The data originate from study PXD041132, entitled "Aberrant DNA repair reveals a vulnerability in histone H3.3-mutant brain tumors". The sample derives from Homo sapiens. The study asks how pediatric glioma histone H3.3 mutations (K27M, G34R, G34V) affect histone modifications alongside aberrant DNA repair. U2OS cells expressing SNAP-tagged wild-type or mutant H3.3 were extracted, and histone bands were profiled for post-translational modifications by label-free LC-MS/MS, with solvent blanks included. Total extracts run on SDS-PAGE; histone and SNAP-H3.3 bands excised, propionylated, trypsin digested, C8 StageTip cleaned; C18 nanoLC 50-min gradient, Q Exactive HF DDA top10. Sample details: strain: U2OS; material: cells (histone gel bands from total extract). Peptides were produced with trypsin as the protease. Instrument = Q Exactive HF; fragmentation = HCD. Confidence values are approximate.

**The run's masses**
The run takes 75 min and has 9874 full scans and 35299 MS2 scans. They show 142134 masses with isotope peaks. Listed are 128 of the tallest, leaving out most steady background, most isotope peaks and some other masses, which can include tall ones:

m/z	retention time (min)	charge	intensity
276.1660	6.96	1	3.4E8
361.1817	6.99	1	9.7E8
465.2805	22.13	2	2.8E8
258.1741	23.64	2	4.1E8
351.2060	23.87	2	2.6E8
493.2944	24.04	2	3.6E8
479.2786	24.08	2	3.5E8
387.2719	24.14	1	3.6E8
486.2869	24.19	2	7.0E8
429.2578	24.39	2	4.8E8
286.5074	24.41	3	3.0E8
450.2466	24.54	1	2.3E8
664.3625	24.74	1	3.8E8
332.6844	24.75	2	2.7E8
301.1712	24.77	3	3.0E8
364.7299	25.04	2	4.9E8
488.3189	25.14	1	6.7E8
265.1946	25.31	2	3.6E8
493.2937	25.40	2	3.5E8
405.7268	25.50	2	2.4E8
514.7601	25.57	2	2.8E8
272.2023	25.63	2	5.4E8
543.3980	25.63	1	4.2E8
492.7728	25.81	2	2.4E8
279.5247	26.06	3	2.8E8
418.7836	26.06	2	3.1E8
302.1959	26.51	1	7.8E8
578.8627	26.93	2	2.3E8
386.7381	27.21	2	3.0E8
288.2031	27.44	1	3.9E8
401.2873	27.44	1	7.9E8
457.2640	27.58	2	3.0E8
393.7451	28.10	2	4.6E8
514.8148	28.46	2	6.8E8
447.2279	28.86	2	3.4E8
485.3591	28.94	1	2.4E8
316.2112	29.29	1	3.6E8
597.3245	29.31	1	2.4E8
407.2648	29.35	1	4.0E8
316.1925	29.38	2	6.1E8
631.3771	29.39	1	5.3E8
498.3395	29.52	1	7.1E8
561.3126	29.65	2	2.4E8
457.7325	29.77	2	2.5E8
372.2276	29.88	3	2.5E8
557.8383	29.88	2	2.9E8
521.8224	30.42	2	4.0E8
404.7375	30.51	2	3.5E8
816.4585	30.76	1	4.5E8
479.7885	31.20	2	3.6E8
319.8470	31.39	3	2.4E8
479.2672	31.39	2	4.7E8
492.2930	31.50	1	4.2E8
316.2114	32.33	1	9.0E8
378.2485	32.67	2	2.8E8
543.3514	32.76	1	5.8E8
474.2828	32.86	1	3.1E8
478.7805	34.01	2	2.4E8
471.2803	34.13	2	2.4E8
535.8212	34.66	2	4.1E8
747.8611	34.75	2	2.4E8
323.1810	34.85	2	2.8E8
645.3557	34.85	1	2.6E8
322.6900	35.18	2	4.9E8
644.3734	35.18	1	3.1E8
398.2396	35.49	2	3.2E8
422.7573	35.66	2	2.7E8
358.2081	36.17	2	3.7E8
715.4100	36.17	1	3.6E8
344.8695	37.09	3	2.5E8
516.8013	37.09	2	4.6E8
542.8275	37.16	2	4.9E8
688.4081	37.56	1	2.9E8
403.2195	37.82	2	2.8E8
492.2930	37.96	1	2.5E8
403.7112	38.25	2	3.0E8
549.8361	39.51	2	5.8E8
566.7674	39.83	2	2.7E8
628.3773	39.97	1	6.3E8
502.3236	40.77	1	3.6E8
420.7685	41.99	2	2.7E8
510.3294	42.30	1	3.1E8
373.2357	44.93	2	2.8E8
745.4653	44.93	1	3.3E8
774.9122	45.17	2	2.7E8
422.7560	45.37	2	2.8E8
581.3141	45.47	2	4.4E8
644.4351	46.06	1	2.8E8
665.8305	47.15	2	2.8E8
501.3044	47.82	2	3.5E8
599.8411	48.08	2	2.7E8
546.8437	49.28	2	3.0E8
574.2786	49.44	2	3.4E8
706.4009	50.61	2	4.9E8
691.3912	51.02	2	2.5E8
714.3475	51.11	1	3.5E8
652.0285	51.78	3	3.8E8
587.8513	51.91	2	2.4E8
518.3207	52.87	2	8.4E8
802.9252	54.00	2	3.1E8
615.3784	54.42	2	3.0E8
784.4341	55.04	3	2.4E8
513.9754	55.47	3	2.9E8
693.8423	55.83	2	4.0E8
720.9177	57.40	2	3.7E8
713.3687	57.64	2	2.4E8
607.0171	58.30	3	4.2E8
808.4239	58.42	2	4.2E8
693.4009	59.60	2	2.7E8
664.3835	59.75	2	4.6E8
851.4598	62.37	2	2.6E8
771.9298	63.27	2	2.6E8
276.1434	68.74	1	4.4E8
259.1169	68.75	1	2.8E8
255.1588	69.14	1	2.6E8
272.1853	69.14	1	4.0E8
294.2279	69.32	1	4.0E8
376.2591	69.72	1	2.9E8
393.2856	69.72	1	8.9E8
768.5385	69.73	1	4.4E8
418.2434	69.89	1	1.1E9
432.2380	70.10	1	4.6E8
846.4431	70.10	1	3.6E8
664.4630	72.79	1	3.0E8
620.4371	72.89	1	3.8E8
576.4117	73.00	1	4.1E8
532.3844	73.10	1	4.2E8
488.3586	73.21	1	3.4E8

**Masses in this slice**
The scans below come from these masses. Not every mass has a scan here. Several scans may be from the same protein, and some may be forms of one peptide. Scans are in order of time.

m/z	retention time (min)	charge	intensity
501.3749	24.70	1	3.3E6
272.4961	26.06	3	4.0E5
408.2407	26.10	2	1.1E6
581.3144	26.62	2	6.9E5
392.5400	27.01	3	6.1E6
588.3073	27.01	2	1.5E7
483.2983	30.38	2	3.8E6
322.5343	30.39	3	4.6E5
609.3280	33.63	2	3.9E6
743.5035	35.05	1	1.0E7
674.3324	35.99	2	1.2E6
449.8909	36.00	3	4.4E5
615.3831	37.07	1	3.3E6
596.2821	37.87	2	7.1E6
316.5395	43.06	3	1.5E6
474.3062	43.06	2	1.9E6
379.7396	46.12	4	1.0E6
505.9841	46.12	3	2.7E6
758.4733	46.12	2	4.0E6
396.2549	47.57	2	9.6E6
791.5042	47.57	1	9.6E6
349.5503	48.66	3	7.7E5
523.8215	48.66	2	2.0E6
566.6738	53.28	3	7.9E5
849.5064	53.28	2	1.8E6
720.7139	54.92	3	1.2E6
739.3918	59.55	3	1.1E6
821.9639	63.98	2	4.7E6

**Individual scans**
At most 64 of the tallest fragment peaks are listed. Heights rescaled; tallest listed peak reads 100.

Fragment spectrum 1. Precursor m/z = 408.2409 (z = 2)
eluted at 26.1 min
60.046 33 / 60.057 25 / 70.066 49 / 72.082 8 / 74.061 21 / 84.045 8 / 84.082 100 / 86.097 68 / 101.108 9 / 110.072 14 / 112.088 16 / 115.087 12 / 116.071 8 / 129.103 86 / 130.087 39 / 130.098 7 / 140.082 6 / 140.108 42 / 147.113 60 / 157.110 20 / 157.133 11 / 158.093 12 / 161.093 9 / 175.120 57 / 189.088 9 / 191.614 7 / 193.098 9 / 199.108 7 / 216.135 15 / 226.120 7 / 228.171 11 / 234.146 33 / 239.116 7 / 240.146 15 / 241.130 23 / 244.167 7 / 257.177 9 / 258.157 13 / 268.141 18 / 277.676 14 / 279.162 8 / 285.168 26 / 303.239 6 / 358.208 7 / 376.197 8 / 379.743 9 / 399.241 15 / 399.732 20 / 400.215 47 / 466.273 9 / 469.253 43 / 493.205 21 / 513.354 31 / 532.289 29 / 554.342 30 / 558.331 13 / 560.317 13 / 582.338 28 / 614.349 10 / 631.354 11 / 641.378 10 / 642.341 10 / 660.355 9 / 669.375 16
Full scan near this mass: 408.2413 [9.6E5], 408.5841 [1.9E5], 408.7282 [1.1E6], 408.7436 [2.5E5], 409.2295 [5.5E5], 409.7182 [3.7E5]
Peptide: TRPNLSK
Certainty: 90%
Runners-up: none
Source protein: NEDD8-activating enzyme E1 catalytic subunit (UBA3, Q8TBC4)
Labelled peaks: 147.113 = y1 | 234.146 = y2 | 558.331 = y5 | 258.157 = b2 | 469.253 = b4 | 582.338 = b5 | 669.375 = b6 | 129.103 = y1-H2O | 130.087 = y1-NH3 | 216.135 = y2-H2O | 240.146 = b2-H2O | 241.130 = b2-NH3 | 74.061 = a1 | 554.342 = a5 | 641.378 = a6 | 399.241 = parent-H2O(2+) | 399.732 = parent-NH3(2+) | 60.046 = S immonium | 70.066 = P immonium | 84.082 = K-NH3 immonium | 86.097 = L/I immonium | 101.108 = K immonium | 112.088 = R-NH3 immonium

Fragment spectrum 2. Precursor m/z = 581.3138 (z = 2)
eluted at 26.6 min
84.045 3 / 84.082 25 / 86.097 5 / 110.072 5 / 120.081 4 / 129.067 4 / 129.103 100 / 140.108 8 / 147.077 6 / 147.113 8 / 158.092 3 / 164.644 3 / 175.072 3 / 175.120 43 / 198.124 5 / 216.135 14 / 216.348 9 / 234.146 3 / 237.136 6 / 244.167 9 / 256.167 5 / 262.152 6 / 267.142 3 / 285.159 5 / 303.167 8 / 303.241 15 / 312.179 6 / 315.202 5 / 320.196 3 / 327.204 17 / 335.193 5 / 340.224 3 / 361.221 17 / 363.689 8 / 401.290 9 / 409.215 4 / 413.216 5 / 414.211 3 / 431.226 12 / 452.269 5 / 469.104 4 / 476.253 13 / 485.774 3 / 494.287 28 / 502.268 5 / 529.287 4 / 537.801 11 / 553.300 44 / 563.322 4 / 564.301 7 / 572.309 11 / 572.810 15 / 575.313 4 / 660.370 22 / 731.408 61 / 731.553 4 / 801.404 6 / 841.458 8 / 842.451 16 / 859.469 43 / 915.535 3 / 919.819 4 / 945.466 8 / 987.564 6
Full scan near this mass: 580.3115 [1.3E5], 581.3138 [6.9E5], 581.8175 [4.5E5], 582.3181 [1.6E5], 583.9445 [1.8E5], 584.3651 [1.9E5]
Peptide: SSKQAK[+56.0262]DVSR
Certainty: 90%
Runners-up: none
Source protein: Clathrin light chain A (CLTA, P09496)
Labelled peaks: 175.120 = y1 | 262.152 = y2 | 361.221 = y3 | 476.253 = y4 | 660.370 = y5 | 731.408 = y6 | 859.469 = y7 | 987.564 = y8 | 494.287 = y8(2+) | 537.801 = y9(2+) | 175.072 = b2 | 303.167 = b3 | 431.226 = b4 | 502.268 = b5 | 158.092 = y1-NH3 | 841.458 = y7-H2O | 485.774 = y8-NH3(2+) | 529.287 = y9-NH3(2+) | 285.159 = b3-H2O | 413.216 = b4-H2O | 147.077 = a2 | 572.309 = parent-H2O(2+) | 198.124 = internal SK-H2O | 216.135 = internal SK | 256.167 = internal AK[+56.0262] | 84.045 = Q-NH3 immonium | 84.082 = K-NH3 immonium | 572.810 = parent-H2O(2+) M+1

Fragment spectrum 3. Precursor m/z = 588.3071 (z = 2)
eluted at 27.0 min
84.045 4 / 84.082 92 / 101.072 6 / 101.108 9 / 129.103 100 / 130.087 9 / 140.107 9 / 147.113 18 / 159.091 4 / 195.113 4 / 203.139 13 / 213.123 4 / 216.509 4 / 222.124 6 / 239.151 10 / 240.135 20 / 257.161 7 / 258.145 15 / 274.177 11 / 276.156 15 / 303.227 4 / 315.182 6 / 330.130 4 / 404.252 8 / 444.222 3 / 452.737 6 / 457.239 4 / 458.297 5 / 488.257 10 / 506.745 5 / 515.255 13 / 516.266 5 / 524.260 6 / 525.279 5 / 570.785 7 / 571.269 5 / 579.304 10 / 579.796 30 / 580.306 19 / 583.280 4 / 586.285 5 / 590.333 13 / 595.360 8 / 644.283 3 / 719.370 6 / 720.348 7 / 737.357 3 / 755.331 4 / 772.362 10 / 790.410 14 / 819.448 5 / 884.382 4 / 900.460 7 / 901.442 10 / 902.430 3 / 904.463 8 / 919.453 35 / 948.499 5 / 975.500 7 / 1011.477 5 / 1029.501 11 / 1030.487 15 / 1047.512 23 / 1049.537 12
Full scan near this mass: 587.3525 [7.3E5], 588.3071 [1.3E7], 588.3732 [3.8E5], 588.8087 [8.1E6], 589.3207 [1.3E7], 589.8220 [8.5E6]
Peptide: KQEAEWKEK
Certainty: 99%
Runners-up: none
Source protein: Clathrin light chain A (CLTA, P09496)
Labelled peaks: 147.113 = y1 | 276.156 = y2 | 404.252 = y3 | 590.333 = y4 | 719.370 = y5 | 790.410 = y6 | 919.453 = y7 | 1047.512 = y8 | 524.260 = y8(2+) | 257.161 = b2 | 457.239 = b4 | 586.285 = b5 | 772.362 = b6 | 900.460 = b7 | 1029.501 = b8 | 515.255 = b8(2+) | 129.103 = y1-H2O | 130.087 = y1-NH3 | 258.145 = y2-H2O | 901.442 = y7-H2O | 902.430 = y7-NH3 | 1030.487 = y8-NH3 | 239.151 = b2-H2O | 240.135 = b2-NH3 | 755.331 = b6-NH3 | 506.745 = b8-NH3(2+) | 101.108 = a1 | 579.304 = parent-H2O(2+) | 579.796 = parent-NH3(2+) | 315.182 = internal WK | 330.130 = internal EAE | 444.222 = internal EWK | 84.045 = E-H2O immonium | 84.082 = K-NH3 immonium | 101.072 = Q immonium | 159.091 = W immonium

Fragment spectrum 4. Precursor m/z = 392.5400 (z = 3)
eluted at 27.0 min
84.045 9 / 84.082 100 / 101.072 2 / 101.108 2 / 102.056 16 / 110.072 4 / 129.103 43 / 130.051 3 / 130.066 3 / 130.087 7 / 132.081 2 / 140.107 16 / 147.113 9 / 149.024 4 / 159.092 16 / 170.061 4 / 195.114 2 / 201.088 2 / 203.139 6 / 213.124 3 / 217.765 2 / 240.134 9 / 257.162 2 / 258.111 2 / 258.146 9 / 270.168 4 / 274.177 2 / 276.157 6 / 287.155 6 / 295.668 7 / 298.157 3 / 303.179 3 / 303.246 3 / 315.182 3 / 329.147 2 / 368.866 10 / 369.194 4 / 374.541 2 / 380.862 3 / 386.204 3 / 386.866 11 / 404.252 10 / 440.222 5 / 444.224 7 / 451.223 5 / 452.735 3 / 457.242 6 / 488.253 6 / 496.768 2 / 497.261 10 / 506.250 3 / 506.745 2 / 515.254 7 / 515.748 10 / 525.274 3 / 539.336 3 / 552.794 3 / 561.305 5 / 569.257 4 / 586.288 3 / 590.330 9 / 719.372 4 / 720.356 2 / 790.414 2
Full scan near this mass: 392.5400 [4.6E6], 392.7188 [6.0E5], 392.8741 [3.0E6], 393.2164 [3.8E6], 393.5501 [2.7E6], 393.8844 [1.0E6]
The same neutral mass as scan 3, at another charge and at about the same time. Recurring here: that scan's b5, b8(2+), y1, y2, y3, y4, y5 and y6.
Peptide: KQEAEWKEK
Certainty: 99%
Runners-up: none
Source protein: Clathrin light chain A (CLTA, P09496)
Labelled peaks: 147.113 = y1 | 276.157 = y2 | 404.252 = y3 | 590.330 = y4 | 295.668 = y4(2+) | 719.372 = y5 | 790.414 = y6 | 257.162 = b2 | 386.204 = b3 | 457.242 = b4 | 586.288 = b5 | 515.254 = b8(2+) | 129.103 = y1-H2O | 130.087 = y1-NH3 | 258.146 = y2-H2O | 130.066 = y2-NH3(2+) | 287.155 = y4-NH3(2+) | 451.223 = y7-H2O(2+) | 515.748 = y8-NH3(2+) | 240.134 = b2-NH3 | 440.222 = b4-NH3 | 569.257 = b5-NH3 | 506.250 = b8-H2O(2+) | 506.745 = b8-NH3(2+) | 101.108 = a1 | 386.866 = parent-NH3(3+) | 329.147 = internal QEA | 444.224 = internal EWK | 84.045 = E-H2O immonium | 84.082 = K-NH3 immonium | 101.072 = Q immonium | 102.056 = E immonium | 159.092 = W immonium

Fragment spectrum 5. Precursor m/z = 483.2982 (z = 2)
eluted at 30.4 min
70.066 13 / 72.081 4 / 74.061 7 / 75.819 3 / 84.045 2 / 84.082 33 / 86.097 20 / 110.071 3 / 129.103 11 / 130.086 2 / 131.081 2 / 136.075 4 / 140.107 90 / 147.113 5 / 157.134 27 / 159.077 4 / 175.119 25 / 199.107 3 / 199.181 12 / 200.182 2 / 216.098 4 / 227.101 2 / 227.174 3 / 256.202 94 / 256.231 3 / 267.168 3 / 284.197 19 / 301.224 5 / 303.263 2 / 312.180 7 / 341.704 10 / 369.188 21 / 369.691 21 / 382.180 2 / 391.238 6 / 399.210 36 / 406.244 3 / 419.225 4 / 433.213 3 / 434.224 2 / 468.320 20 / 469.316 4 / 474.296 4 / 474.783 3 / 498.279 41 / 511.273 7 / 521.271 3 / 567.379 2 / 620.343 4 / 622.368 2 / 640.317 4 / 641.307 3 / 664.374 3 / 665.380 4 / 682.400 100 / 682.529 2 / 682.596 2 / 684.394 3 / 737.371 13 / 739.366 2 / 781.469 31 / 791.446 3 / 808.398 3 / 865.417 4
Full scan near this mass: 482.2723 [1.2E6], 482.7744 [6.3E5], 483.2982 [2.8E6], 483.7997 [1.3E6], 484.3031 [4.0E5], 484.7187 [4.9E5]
Peptide: K[+56.0262]VK[+56.0262]VSHR
Certainty: 90%
Runners-up: none
Source protein: Regulator of chromosome condensation (RCC1, P18754)
Labelled peaks: 175.119 = y1 | 312.180 = y2 | 399.210 = y3 | 498.279 = y4 | 682.400 = y5 | 341.704 = y5(2+) | 781.469 = y6 | 391.238 = y6(2+) | 284.197 = b2 | 468.320 = b3 | 382.180 = y3-NH3 | 665.380 = y5-NH3 | 267.168 = b2-NH3 | 157.134 = a1 | 256.202 = a2 | 474.296 = parent-H2O(2+) | 474.783 = parent-NH3(2+) | 72.081 = V immonium | 110.071 = H immonium

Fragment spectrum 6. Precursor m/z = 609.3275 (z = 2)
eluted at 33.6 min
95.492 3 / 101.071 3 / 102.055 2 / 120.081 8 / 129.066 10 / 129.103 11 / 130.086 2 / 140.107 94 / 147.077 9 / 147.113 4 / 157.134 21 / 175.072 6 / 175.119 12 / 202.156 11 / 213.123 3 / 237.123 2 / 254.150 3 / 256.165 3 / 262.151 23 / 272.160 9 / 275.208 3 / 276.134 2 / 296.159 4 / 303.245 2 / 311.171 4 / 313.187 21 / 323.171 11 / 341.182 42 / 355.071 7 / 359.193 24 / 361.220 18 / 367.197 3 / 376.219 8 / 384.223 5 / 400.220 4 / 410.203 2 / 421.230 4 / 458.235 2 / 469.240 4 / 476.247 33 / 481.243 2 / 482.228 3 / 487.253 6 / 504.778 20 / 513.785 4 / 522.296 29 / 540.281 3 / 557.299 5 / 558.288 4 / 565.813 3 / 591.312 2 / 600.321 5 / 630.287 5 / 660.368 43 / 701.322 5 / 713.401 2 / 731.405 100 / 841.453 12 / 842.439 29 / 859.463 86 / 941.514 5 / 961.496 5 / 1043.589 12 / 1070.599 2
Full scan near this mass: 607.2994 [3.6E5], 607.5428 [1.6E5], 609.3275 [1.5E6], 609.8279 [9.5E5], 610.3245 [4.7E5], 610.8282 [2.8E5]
Compared with scan 2, this peptide measures about 56.03 Da heavier. Shared peaks include scan 2's b2, y1, y2, y3, y4, y5, y6 and y7. Shifted by that mass, divided by the ion's charge: that scan's b3 to 359.193, b4 to 487.253, b5 to 558.288, y8 to 1043.589, y8(2+) to 522.296.
Peptide: SSK[+56.0262]QAK[+56.0262]DVSR
Certainty: 90%
Runners-up: none
Source protein: Clathrin light chain A (CLTA, P09496)
Labelled peaks: 175.119 = y1 | 262.151 = y2 | 361.220 = y3 | 476.247 = y4 | 660.368 = y5 | 731.405 = y6 | 859.463 = y7 | 1043.589 = y8 | 522.296 = y8(2+) | 565.813 = y9(2+) | 175.072 = b2 | 359.193 = b3 | 487.253 = b4 | 558.288 = b5 | 458.235 = y4-H2O | 713.401 = y6-H2O | 841.453 = y7-H2O | 842.439 = y7-NH3 | 421.230 = y7-H2O(2+) | 513.785 = y8-NH3(2+) | 557.299 = y9-NH3(2+) | 341.182 = b3-H2O | 469.240 = b4-H2O | 540.281 = b5-H2O | 147.077 = a2 | 600.321 = parent-H2O(2+) | 254.150 = internal SK[+56.0262]-H2O | 256.165 = internal AK[+56.0262] | 272.160 = internal SK[+56.0262] | 313.187 = internal K[+56.0262]Q | 384.223 = internal K[+56.0262]QA | 400.220 = internal SK[+56.0262]Q | 101.071 = Q immonium

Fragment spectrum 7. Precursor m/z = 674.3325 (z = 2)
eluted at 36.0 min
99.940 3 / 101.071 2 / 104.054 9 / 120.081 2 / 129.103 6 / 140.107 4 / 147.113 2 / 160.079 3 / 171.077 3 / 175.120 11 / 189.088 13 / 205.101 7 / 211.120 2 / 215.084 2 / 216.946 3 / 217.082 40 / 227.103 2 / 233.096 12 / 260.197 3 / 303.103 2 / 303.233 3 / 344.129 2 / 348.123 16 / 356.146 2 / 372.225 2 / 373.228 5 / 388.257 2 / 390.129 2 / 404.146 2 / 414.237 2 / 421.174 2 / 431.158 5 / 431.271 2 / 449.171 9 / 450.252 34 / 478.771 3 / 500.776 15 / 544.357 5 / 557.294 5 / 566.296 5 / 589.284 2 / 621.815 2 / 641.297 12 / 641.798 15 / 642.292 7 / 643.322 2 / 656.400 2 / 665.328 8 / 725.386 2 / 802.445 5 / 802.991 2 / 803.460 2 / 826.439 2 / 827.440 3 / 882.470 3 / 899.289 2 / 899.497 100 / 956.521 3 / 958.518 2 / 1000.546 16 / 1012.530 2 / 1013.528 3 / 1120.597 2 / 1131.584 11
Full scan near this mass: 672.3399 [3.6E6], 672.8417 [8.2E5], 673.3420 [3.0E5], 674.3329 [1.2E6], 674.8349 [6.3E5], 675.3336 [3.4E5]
Peptide: SEMTPEELQKR
Certainty: 99%
Runners-up: none
Source protein: Small nuclear ribonucleoprotein Sm D2 (SNRPD2, P62316)
Labelled peaks: 175.120 = y1 | 431.271 = y3 | 544.357 = y4 | 802.445 = y6 | 899.497 = y7 | 450.252 = y7(2+) | 1000.546 = y8 | 500.776 = y8(2+) | 1131.584 = y9 | 566.296 = y9(2+) | 217.082 = b2 | 348.123 = b3 | 449.171 = b4 | 882.470 = y7-NH3 | 557.294 = y9-H2O(2+) | 621.815 = y10-H2O(2+) | 431.158 = b4-H2O | 189.088 = a2 | 421.174 = a4 | 665.328 = parent-H2O(2+) | 205.101 = internal MT-CO | 215.084 = internal MT-H2O | 227.103 = internal PE | 233.096 = internal MT | 356.146 = internal PEE | 725.386 = internal PEELQK | 101.071 = Q immonium | 104.054 = M immonium

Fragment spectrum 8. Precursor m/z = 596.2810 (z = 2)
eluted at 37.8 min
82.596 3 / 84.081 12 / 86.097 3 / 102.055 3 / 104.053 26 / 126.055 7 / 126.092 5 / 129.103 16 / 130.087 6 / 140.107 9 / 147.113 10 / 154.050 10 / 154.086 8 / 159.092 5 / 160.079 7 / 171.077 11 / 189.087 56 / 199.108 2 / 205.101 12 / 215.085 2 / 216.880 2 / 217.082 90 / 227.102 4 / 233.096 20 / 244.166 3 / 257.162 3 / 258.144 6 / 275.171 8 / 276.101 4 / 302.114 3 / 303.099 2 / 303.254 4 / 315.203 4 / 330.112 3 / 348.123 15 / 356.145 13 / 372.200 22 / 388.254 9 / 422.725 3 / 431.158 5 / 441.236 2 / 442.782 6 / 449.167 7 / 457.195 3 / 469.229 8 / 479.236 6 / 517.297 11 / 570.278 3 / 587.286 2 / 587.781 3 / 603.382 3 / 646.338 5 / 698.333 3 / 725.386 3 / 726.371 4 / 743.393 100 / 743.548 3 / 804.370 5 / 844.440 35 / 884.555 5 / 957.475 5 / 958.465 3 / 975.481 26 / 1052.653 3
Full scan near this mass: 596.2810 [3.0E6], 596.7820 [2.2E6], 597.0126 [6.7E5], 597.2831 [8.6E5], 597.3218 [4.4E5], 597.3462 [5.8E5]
Against scan 7, this peptide measures about 156.10 Da lighter. Recurring here: scan 7's b2, b3 and b4. Moved by the same mass, divided by the ion's charge: scan 7's y3 to 275.171 (y2 here), y4 to 388.254 (y3 here), y6 to 646.338 (y5 here), y7 to 743.393 (y6 here), y7(2+) to 372.200 (y6(2+) here).
Peptide: SEMTPEELQK
Certainty: 99%
Runners-up: none
Source protein: Small nuclear ribonucleoprotein Sm D2 (SNRPD2, P62316)
Labelled peaks: 147.113 = y1 | 275.171 = y2 | 388.254 = y3 | 517.297 = y4 | 646.338 = y5 | 743.393 = y6 | 372.200 = y6(2+) | 844.440 = y7 | 422.725 = y7(2+) | 975.481 = y8 | 217.082 = b2 | 348.123 = b3 | 449.167 = b4 | 129.103 = y1-H2O | 130.087 = y1-NH3 | 257.162 = y2-H2O | 258.144 = y2-NH3 | 725.386 = y6-H2O | 726.371 = y6-NH3 | 957.475 = y8-H2O | 958.465 = y8-NH3 | 479.236 = y8-H2O(2+) | 330.112 = b3-H2O | 431.158 = b4-H2O | 189.087 = a2 | 199.108 = internal TP | 205.101 = internal MT-CO | 215.085 = internal MT-H2O | 227.102 = internal PE | 233.096 = internal MT | 356.145 = internal PEE | 457.195 = internal TPEE | 469.229 = internal PEEL | 84.081 = K-NH3 immonium | 86.097 = L/I immonium | 102.055 = E immonium | 104.053 = M immonium

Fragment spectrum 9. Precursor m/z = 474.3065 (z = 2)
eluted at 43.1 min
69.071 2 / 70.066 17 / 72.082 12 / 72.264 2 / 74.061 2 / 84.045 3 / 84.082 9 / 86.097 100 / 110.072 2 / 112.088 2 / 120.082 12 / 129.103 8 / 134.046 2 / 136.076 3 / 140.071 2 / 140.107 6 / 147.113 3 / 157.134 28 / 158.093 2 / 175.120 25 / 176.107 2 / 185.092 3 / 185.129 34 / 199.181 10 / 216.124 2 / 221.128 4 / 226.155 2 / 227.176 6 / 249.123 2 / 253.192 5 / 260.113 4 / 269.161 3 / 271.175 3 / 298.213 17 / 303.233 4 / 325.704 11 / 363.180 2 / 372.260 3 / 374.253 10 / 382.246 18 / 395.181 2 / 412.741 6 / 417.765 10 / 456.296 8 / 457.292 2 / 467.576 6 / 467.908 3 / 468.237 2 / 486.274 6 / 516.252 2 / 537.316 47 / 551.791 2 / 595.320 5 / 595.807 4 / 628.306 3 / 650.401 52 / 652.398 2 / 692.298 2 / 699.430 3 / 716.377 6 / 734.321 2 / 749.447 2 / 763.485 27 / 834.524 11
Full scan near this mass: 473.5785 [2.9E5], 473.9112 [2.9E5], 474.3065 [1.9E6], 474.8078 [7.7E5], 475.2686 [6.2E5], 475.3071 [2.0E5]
Peptide: LAILYAKR
Certainty: 99%
Runners-up: none
Source protein: Hsc70-interacting protein (ST13, P50502) (or a close relative)
Labelled peaks: 175.120 = y1 | 374.253 = y3 | 537.316 = y4 | 269.161 = y4(2+) | 650.401 = y5 | 325.704 = y5(2+) | 763.485 = y6 | 382.246 = y6(2+) | 834.524 = y7 | 417.765 = y7(2+) | 185.129 = b2 | 298.213 = b3 | 158.093 = y1-NH3 | 157.134 = a2 | 199.181 = internal IL-CO | 227.176 = internal IL | 84.082 = K-NH3 immonium | 86.097 = L/I immonium | 112.088 = R-NH3 immonium | 136.076 = Y immonium

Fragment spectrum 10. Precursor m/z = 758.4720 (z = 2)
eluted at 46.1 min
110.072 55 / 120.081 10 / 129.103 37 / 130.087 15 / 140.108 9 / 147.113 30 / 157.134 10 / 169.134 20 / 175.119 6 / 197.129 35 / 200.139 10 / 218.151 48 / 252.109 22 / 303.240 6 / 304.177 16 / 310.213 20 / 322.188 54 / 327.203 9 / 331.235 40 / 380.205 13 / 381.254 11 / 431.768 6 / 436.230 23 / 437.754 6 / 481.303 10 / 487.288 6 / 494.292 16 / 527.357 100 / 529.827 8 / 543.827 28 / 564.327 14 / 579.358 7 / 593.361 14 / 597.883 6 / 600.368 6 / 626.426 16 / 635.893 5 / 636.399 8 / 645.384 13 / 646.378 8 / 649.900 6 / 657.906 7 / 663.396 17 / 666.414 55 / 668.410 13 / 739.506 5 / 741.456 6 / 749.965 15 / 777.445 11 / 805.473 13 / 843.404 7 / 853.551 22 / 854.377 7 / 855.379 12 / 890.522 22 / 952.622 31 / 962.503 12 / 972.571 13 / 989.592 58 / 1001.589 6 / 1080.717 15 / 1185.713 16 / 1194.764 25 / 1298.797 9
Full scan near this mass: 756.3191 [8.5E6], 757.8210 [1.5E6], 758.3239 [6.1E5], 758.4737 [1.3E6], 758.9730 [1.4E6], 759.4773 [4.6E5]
Peptide: AIHNKVNIVPVIAK
Certainty: 99%
Runners-up: none
Source protein: Septin-2 (SEPTIN2, Q15019)
Labelled peaks: 147.113 = y1 | 218.151 = y2 | 331.235 = y3 | 527.357 = y5 | 626.426 = y6 | 739.506 = y7 | 853.551 = y8 | 952.622 = y9 | 1080.717 = y10 | 1194.764 = y11 | 597.883 = y11(2+) | 666.414 = y12(2+) | 322.188 = b3 | 436.230 = b4 | 564.327 = b5 | 663.396 = b6 | 777.445 = b7 | 890.522 = b8 | 989.592 = b9 | 543.827 = b10(2+) | 1185.713 = b11 | 593.361 = b11(2+) | 1298.797 = b12 | 649.900 = b12(2+) | 129.103 = y1-H2O | 130.087 = y1-NH3 | 200.139 = y2-H2O | 657.906 = y12-NH3(2+) | 304.177 = b3-H2O | 645.384 = b6-H2O | 972.571 = b9-NH3 | 157.134 = a2 | 749.965 = parent-NH3(2+) | 169.134 = internal VP-CO | 197.129 = internal VP | 252.109 = internal HN | 310.213 = internal IVP | 327.203 = internal VNI | 380.205 = internal HNK | 110.072 = H immonium

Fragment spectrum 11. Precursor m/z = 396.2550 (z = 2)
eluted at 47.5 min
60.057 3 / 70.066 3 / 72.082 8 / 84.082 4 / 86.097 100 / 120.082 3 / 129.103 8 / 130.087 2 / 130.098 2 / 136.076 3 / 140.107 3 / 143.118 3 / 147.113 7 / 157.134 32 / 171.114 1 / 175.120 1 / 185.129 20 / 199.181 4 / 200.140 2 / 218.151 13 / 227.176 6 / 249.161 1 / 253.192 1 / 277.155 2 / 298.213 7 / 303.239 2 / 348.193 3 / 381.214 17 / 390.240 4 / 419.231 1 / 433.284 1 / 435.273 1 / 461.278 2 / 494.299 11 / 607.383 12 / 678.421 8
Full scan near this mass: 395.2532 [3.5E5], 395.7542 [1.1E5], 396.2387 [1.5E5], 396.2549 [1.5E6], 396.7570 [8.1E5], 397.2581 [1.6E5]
Compared with scan 9, the neutral mass is about 156.10 Da lighter. Recurring here: scan 9's b2 and b3. Moved by the same mass: that scan's y3 to 218.151 (y2 here), y4 to 381.214 (y3 here), y5 to 494.299 (y4 here), y6 to 607.383 (y5 here), y7 to 678.421 (y6 here).
Peptide: LAILYAK
Certainty: 99%
Runners-up: none
Source protein: Hsc70-interacting protein (ST13, P50502) (or a close relative)
Labelled peaks: 147.113 = y1 | 218.151 = y2 | 381.214 = y3 | 494.299 = y4 | 607.383 = y5 | 678.421 = y6 | 185.129 = b2 | 298.213 = b3 | 129.103 = y1-H2O | 130.087 = y1-NH3 | 200.140 = y2-H2O | 157.134 = a2 | 199.181 = internal IL-CO | 227.176 = internal IL | 249.161 = internal LY-CO | 277.155 = internal LY | 348.193 = internal LYA | 390.240 = internal ILY | 461.278 = internal AILY | 84.082 = K-NH3 immonium | 86.097 = L/I immonium | 136.076 = Y immonium

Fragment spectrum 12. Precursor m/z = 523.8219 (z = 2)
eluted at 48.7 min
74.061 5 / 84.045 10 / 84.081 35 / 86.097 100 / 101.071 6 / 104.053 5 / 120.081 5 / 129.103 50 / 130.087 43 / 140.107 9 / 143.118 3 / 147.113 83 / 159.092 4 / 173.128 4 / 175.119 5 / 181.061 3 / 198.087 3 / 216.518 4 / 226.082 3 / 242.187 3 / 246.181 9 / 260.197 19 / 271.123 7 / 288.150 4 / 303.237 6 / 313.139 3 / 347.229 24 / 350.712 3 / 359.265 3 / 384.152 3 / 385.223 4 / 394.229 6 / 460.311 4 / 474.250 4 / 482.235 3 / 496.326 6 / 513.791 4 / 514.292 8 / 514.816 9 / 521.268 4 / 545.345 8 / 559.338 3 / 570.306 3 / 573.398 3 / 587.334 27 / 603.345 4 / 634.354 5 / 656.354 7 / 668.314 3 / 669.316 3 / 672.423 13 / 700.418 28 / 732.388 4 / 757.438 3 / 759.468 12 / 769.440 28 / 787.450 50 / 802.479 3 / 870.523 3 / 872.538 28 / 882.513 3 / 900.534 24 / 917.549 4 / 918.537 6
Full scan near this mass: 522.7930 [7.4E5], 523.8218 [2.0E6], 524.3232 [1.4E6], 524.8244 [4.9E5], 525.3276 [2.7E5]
Peptide: MRSVLISLK
Certainty: 99%
Runners-up: none
Source protein: Clathrin light chain A (CLTA, P09496)
Labelled peaks: 147.113 = y1 | 260.197 = y2 | 347.229 = y3 | 460.311 = y4 | 573.398 = y5 | 288.150 = b2 | 474.250 = b4 | 587.334 = b5 | 700.418 = b6 | 350.712 = b6(2+) | 787.450 = b7 | 394.229 = b7(2+) | 900.534 = b8 | 129.103 = y1-H2O | 130.087 = y1-NH3 | 242.187 = y2-H2O | 271.123 = b2-NH3 | 570.306 = b5-NH3 | 769.440 = b7-H2O | 385.223 = b7-H2O(2+) | 559.338 = a5 | 672.423 = a6 | 872.538 = a8 | 514.816 = parent-H2O(2+) | 84.081 = K-NH3 immonium | 86.097 = L/I immonium | 104.053 = M immonium

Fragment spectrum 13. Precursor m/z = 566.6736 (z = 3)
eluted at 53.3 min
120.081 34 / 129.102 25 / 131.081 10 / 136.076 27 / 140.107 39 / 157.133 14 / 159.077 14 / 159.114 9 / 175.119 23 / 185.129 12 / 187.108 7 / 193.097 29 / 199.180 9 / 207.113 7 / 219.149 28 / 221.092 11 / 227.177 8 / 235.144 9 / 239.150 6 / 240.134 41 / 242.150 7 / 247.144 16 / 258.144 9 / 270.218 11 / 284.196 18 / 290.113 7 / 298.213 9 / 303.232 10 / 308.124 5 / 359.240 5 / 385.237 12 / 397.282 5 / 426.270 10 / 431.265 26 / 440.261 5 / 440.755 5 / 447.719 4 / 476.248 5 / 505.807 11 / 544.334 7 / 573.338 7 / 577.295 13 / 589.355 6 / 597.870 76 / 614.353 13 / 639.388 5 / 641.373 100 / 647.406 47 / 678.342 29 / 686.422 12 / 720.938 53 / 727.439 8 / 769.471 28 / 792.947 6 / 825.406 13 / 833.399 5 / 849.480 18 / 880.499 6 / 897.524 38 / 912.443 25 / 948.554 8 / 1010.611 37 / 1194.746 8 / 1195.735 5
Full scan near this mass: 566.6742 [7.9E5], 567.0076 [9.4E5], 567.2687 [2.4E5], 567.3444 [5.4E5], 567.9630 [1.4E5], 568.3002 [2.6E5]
Peptide: ASVFVK[+56.0262]LQKPNAAIR
Certainty: 90%
Runners-up: none
Source protein: Hsc70-interacting protein (ST13, P50502) (or a close relative)
Labelled peaks: 175.119 = y1 | 359.240 = y3 | 641.373 = y6 | 769.471 = y7 | 385.237 = y7(2+) | 897.524 = y8 | 1010.611 = y9 | 505.807 = y9(2+) | 1194.746 = y10 | 597.870 = y10(2+) | 647.406 = y11(2+) | 720.938 = y12(2+) | 159.077 = b2 | 258.144 = b3 | 880.499 = y8-NH3 | 440.755 = y8-NH3(2+) | 589.355 = y10-NH3(2+) | 240.134 = b3-H2O | 131.081 = a2 | 157.133 = internal AI-CO | 159.114 = internal SV-CO | 185.129 = internal AI | 187.108 = internal SV | 219.149 = internal VF-CO | 242.150 = internal LQ | 247.144 = internal VF | 270.218 = internal K[+56.0262]L-CO | 284.196 = internal VK[+56.0262] | 298.213 = internal K[+56.0262]L | 397.282 = internal VK[+56.0262]L | 426.270 = internal K[+56.0262]LQ | 431.265 = internal FVK[+56.0262] | 120.081 = F immonium

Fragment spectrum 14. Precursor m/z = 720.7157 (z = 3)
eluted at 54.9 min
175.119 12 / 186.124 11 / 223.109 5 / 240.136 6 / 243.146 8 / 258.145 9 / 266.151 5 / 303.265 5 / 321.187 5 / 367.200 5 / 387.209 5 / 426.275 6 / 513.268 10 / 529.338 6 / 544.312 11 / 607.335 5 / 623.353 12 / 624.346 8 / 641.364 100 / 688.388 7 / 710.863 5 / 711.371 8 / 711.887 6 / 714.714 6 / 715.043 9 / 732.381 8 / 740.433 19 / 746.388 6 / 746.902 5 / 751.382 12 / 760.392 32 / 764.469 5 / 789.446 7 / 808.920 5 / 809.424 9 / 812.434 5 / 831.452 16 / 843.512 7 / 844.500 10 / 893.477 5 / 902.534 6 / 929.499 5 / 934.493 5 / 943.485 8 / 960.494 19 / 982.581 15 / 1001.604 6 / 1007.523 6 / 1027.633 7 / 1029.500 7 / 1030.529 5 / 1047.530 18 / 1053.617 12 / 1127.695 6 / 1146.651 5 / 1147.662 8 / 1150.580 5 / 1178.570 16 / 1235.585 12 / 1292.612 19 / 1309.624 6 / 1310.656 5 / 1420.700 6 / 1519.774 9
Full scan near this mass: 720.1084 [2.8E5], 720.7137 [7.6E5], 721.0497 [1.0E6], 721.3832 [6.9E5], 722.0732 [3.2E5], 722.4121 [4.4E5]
Peptide: FLREWVESMGGKVPPATQK
Certainty: 99%
Runners-up: none
Source protein: Hsc70-interacting protein (ST13, P50502) (or a close relative)
Labelled peaks: 544.312 = y5 | 641.364 = y6 | 321.187 = y6(2+) | 740.433 = y7 | 982.581 = y10 | 732.381 = b5 | 831.452 = b6 | 960.494 = b7 | 1047.530 = b8 | 1178.570 = b9 | 1235.585 = b10 | 1292.612 = b11 | 1420.700 = b12 | 710.863 = b12(2+) | 1519.774 = b13 | 760.392 = b13(2+) | 808.920 = b14(2+) | 943.485 = b17(2+) | 1007.523 = b18(2+) | 258.145 = y2-NH3 | 623.353 = y6-H2O | 624.346 = y6-NH3 | 243.146 = b2-H2O | 1029.500 = b8-H2O | 751.382 = b13-H2O(2+) | 934.493 = b17-H2O(2+) | 1150.580 = a9 | 714.714 = parent-H2O(3+) | 715.043 = parent-NH3(3+) | 186.124 = internal GK | 266.151 = internal PPA | 367.200 = internal PPAT | 711.371 = b12(2+) M+1 | 809.424 = b14(2+) M+1

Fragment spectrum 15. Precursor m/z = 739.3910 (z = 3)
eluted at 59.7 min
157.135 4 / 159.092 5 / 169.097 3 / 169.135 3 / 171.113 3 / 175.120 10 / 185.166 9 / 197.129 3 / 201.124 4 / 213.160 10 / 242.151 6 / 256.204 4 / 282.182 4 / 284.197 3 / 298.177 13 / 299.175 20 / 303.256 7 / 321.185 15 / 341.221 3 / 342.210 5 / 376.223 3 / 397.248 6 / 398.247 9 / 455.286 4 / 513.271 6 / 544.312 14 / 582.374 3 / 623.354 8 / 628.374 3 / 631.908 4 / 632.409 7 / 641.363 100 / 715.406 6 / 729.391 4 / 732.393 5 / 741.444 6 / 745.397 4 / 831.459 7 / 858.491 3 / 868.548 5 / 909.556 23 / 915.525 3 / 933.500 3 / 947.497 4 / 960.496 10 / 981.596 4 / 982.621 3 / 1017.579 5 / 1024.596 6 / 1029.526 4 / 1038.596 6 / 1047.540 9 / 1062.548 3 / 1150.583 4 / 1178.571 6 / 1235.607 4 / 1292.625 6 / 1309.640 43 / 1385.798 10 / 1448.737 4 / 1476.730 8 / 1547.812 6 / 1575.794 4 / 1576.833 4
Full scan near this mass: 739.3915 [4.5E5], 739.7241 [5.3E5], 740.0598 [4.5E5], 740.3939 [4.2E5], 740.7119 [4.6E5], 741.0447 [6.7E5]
Relative to scan 14, the neutral mass is about 56.03 Da heavier. Shared peaks include that scan's b7, b8, b9, b10, b11, y5, y6 and y6(2+). Moved by the same mass: scan 14's b12 to 1476.730, b13 to 1575.794, y10 to 1038.596.
Peptide: FLREWVESMGGK[+56.0262]VPPATQK
Certainty: 90%
Runners-up: none
Source protein: Hsc70-interacting protein (ST13, P50502) (or a close relative)
Labelled peaks: 376.223 = y3 | 544.312 = y5 | 641.363 = y6 | 321.185 = y6(2+) | 981.596 = y9 | 1038.596 = y10 | 732.393 = b5 | 831.459 = b6 | 960.496 = b7 | 1047.540 = b8 | 1178.571 = b9 | 1235.607 = b10 | 1292.625 = b11 | 1476.730 = b12 | 1575.794 = b13 | 623.354 = y6-H2O | 1029.526 = b8-H2O | 1150.583 = a9 | 1448.737 = a12 | 1547.812 = a13 | 169.097 = internal PA | 169.135 = internal VP-CO | 197.129 = internal VP | 242.151 = internal GK[+56.0262] | 256.204 = internal K[+56.0262]V-CO | 284.197 = internal K[+56.0262]V | 299.175 = internal GGK[+56.0262] | 341.221 = internal GK[+56.0262]V | 159.092 = W immonium

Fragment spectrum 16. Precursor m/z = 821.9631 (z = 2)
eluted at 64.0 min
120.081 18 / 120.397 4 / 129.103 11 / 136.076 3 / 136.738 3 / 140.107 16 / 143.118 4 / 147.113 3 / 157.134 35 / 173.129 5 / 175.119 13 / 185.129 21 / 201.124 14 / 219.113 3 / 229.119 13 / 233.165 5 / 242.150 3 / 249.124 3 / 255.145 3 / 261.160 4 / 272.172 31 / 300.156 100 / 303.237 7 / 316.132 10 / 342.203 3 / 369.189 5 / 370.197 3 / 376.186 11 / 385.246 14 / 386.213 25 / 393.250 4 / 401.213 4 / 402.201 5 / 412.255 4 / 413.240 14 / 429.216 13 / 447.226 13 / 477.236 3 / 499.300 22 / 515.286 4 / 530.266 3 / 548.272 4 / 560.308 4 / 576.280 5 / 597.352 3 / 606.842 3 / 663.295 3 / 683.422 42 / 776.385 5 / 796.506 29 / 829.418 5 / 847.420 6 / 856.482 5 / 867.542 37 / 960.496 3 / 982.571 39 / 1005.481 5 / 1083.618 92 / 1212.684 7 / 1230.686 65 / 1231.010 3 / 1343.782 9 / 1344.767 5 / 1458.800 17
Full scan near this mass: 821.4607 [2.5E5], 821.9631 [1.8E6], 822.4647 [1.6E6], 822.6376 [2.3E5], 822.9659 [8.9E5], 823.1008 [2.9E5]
Peptide: AIDLFTDAIK[+56.0262]LNPR
Certainty: 90%
Runners-up: none
Source protein: Hsc70-interacting protein (ST13, P50502) (or a close relative)
Labelled peaks: 175.119 = y1 | 272.172 = y2 | 386.213 = y3 | 499.300 = y4 | 683.422 = y5 | 796.506 = y6 | 867.542 = y7 | 982.571 = y8 | 1083.618 = y9 | 1230.686 = y10 | 1343.782 = y11 | 1458.800 = y12 | 185.129 = b2 | 300.156 = b3 | 413.240 = b4 | 560.308 = b5 | 776.385 = b7 | 847.420 = b8 | 255.145 = y2-NH3 | 369.189 = y3-NH3 | 1212.684 = y10-H2O | 606.842 = y10-H2O(2+) | 829.418 = b8-H2O | 157.134 = a2 | 385.246 = a4 | 201.124 = internal ID-CO | 229.119 = internal ID | 233.165 = internal LF-CO | 249.124 = internal FT | 261.160 = internal LF | 342.203 = internal IDL | 376.186 = internal DLF | 412.255 = internal K[+56.0262]LN | 477.236 = internal DLFT | 120.081 = F immonium

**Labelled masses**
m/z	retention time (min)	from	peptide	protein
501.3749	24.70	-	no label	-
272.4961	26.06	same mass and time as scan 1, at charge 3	TRPNLSK	UBA3
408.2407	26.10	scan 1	TRPNLSK	UBA3
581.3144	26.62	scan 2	SSKQAK[+56.0262]DVSR	CLTA
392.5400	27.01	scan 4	KQEAEWKEK	CLTA
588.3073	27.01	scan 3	KQEAEWKEK	CLTA
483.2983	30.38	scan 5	K[+56.0262]VK[+56.0262]VSHR	RCC1
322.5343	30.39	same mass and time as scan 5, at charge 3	K[+56.0262]VK[+56.0262]VSHR	RCC1
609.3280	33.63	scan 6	SSK[+56.0262]QAK[+56.0262]DVSR	CLTA
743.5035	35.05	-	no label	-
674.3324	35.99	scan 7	SEMTPEELQKR	SNRPD2
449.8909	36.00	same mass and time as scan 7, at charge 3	SEMTPEELQKR	SNRPD2
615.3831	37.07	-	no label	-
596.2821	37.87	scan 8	SEMTPEELQK	SNRPD2
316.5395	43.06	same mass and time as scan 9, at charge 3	LAILYAKR	ST13 (or a close relative)
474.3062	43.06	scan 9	LAILYAKR	ST13 (or a close relative)
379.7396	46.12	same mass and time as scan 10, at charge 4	AIHNKVNIVPVIAK	SEPTIN2
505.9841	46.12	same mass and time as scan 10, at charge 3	AIHNKVNIVPVIAK	SEPTIN2
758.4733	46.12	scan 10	AIHNKVNIVPVIAK	SEPTIN2
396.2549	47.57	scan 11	LAILYAK	ST13 (or a close relative)
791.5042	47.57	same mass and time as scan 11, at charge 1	LAILYAK	ST13 (or a close relative)
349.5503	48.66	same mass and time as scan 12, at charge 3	MRSVLISLK	CLTA
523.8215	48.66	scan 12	MRSVLISLK	CLTA
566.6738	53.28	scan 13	ASVFVK[+56.0262]LQKPNAAIR	ST13 (or a close relative)
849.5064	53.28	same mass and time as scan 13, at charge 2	ASVFVK[+56.0262]LQKPNAAIR	ST13 (or a close relative)
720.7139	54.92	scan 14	FLREWVESMGGKVPPATQK	ST13 (or a close relative)
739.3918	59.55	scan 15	FLREWVESMGGK[+56.0262]VPPATQK	ST13 (or a close relative)
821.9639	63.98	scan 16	AIDLFTDAIK[+56.0262]LNPR	ST13 (or a close relative)

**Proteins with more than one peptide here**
- Scans 2, 3, 4, 6 and 12: 3 peptides of Clathrin light chain A (CLTA, P09496). These scans cover residues 130-138 and 224-242 of its 248 residues.
- Scans 7 and 8: 2 peptides of Small nuclear ribonucleoprotein Sm D2 (SNRPD2, P62316). These scans cover residues 9-19 of its 118 residues.
- Scans 9, 11, 13, 14, 15 and 16: 5 peptides of Hsc70-interacting protein (ST13, P50502). These scans cover residues 30-48 and 133-169 of its 369 residues. Each could also come from a close relative.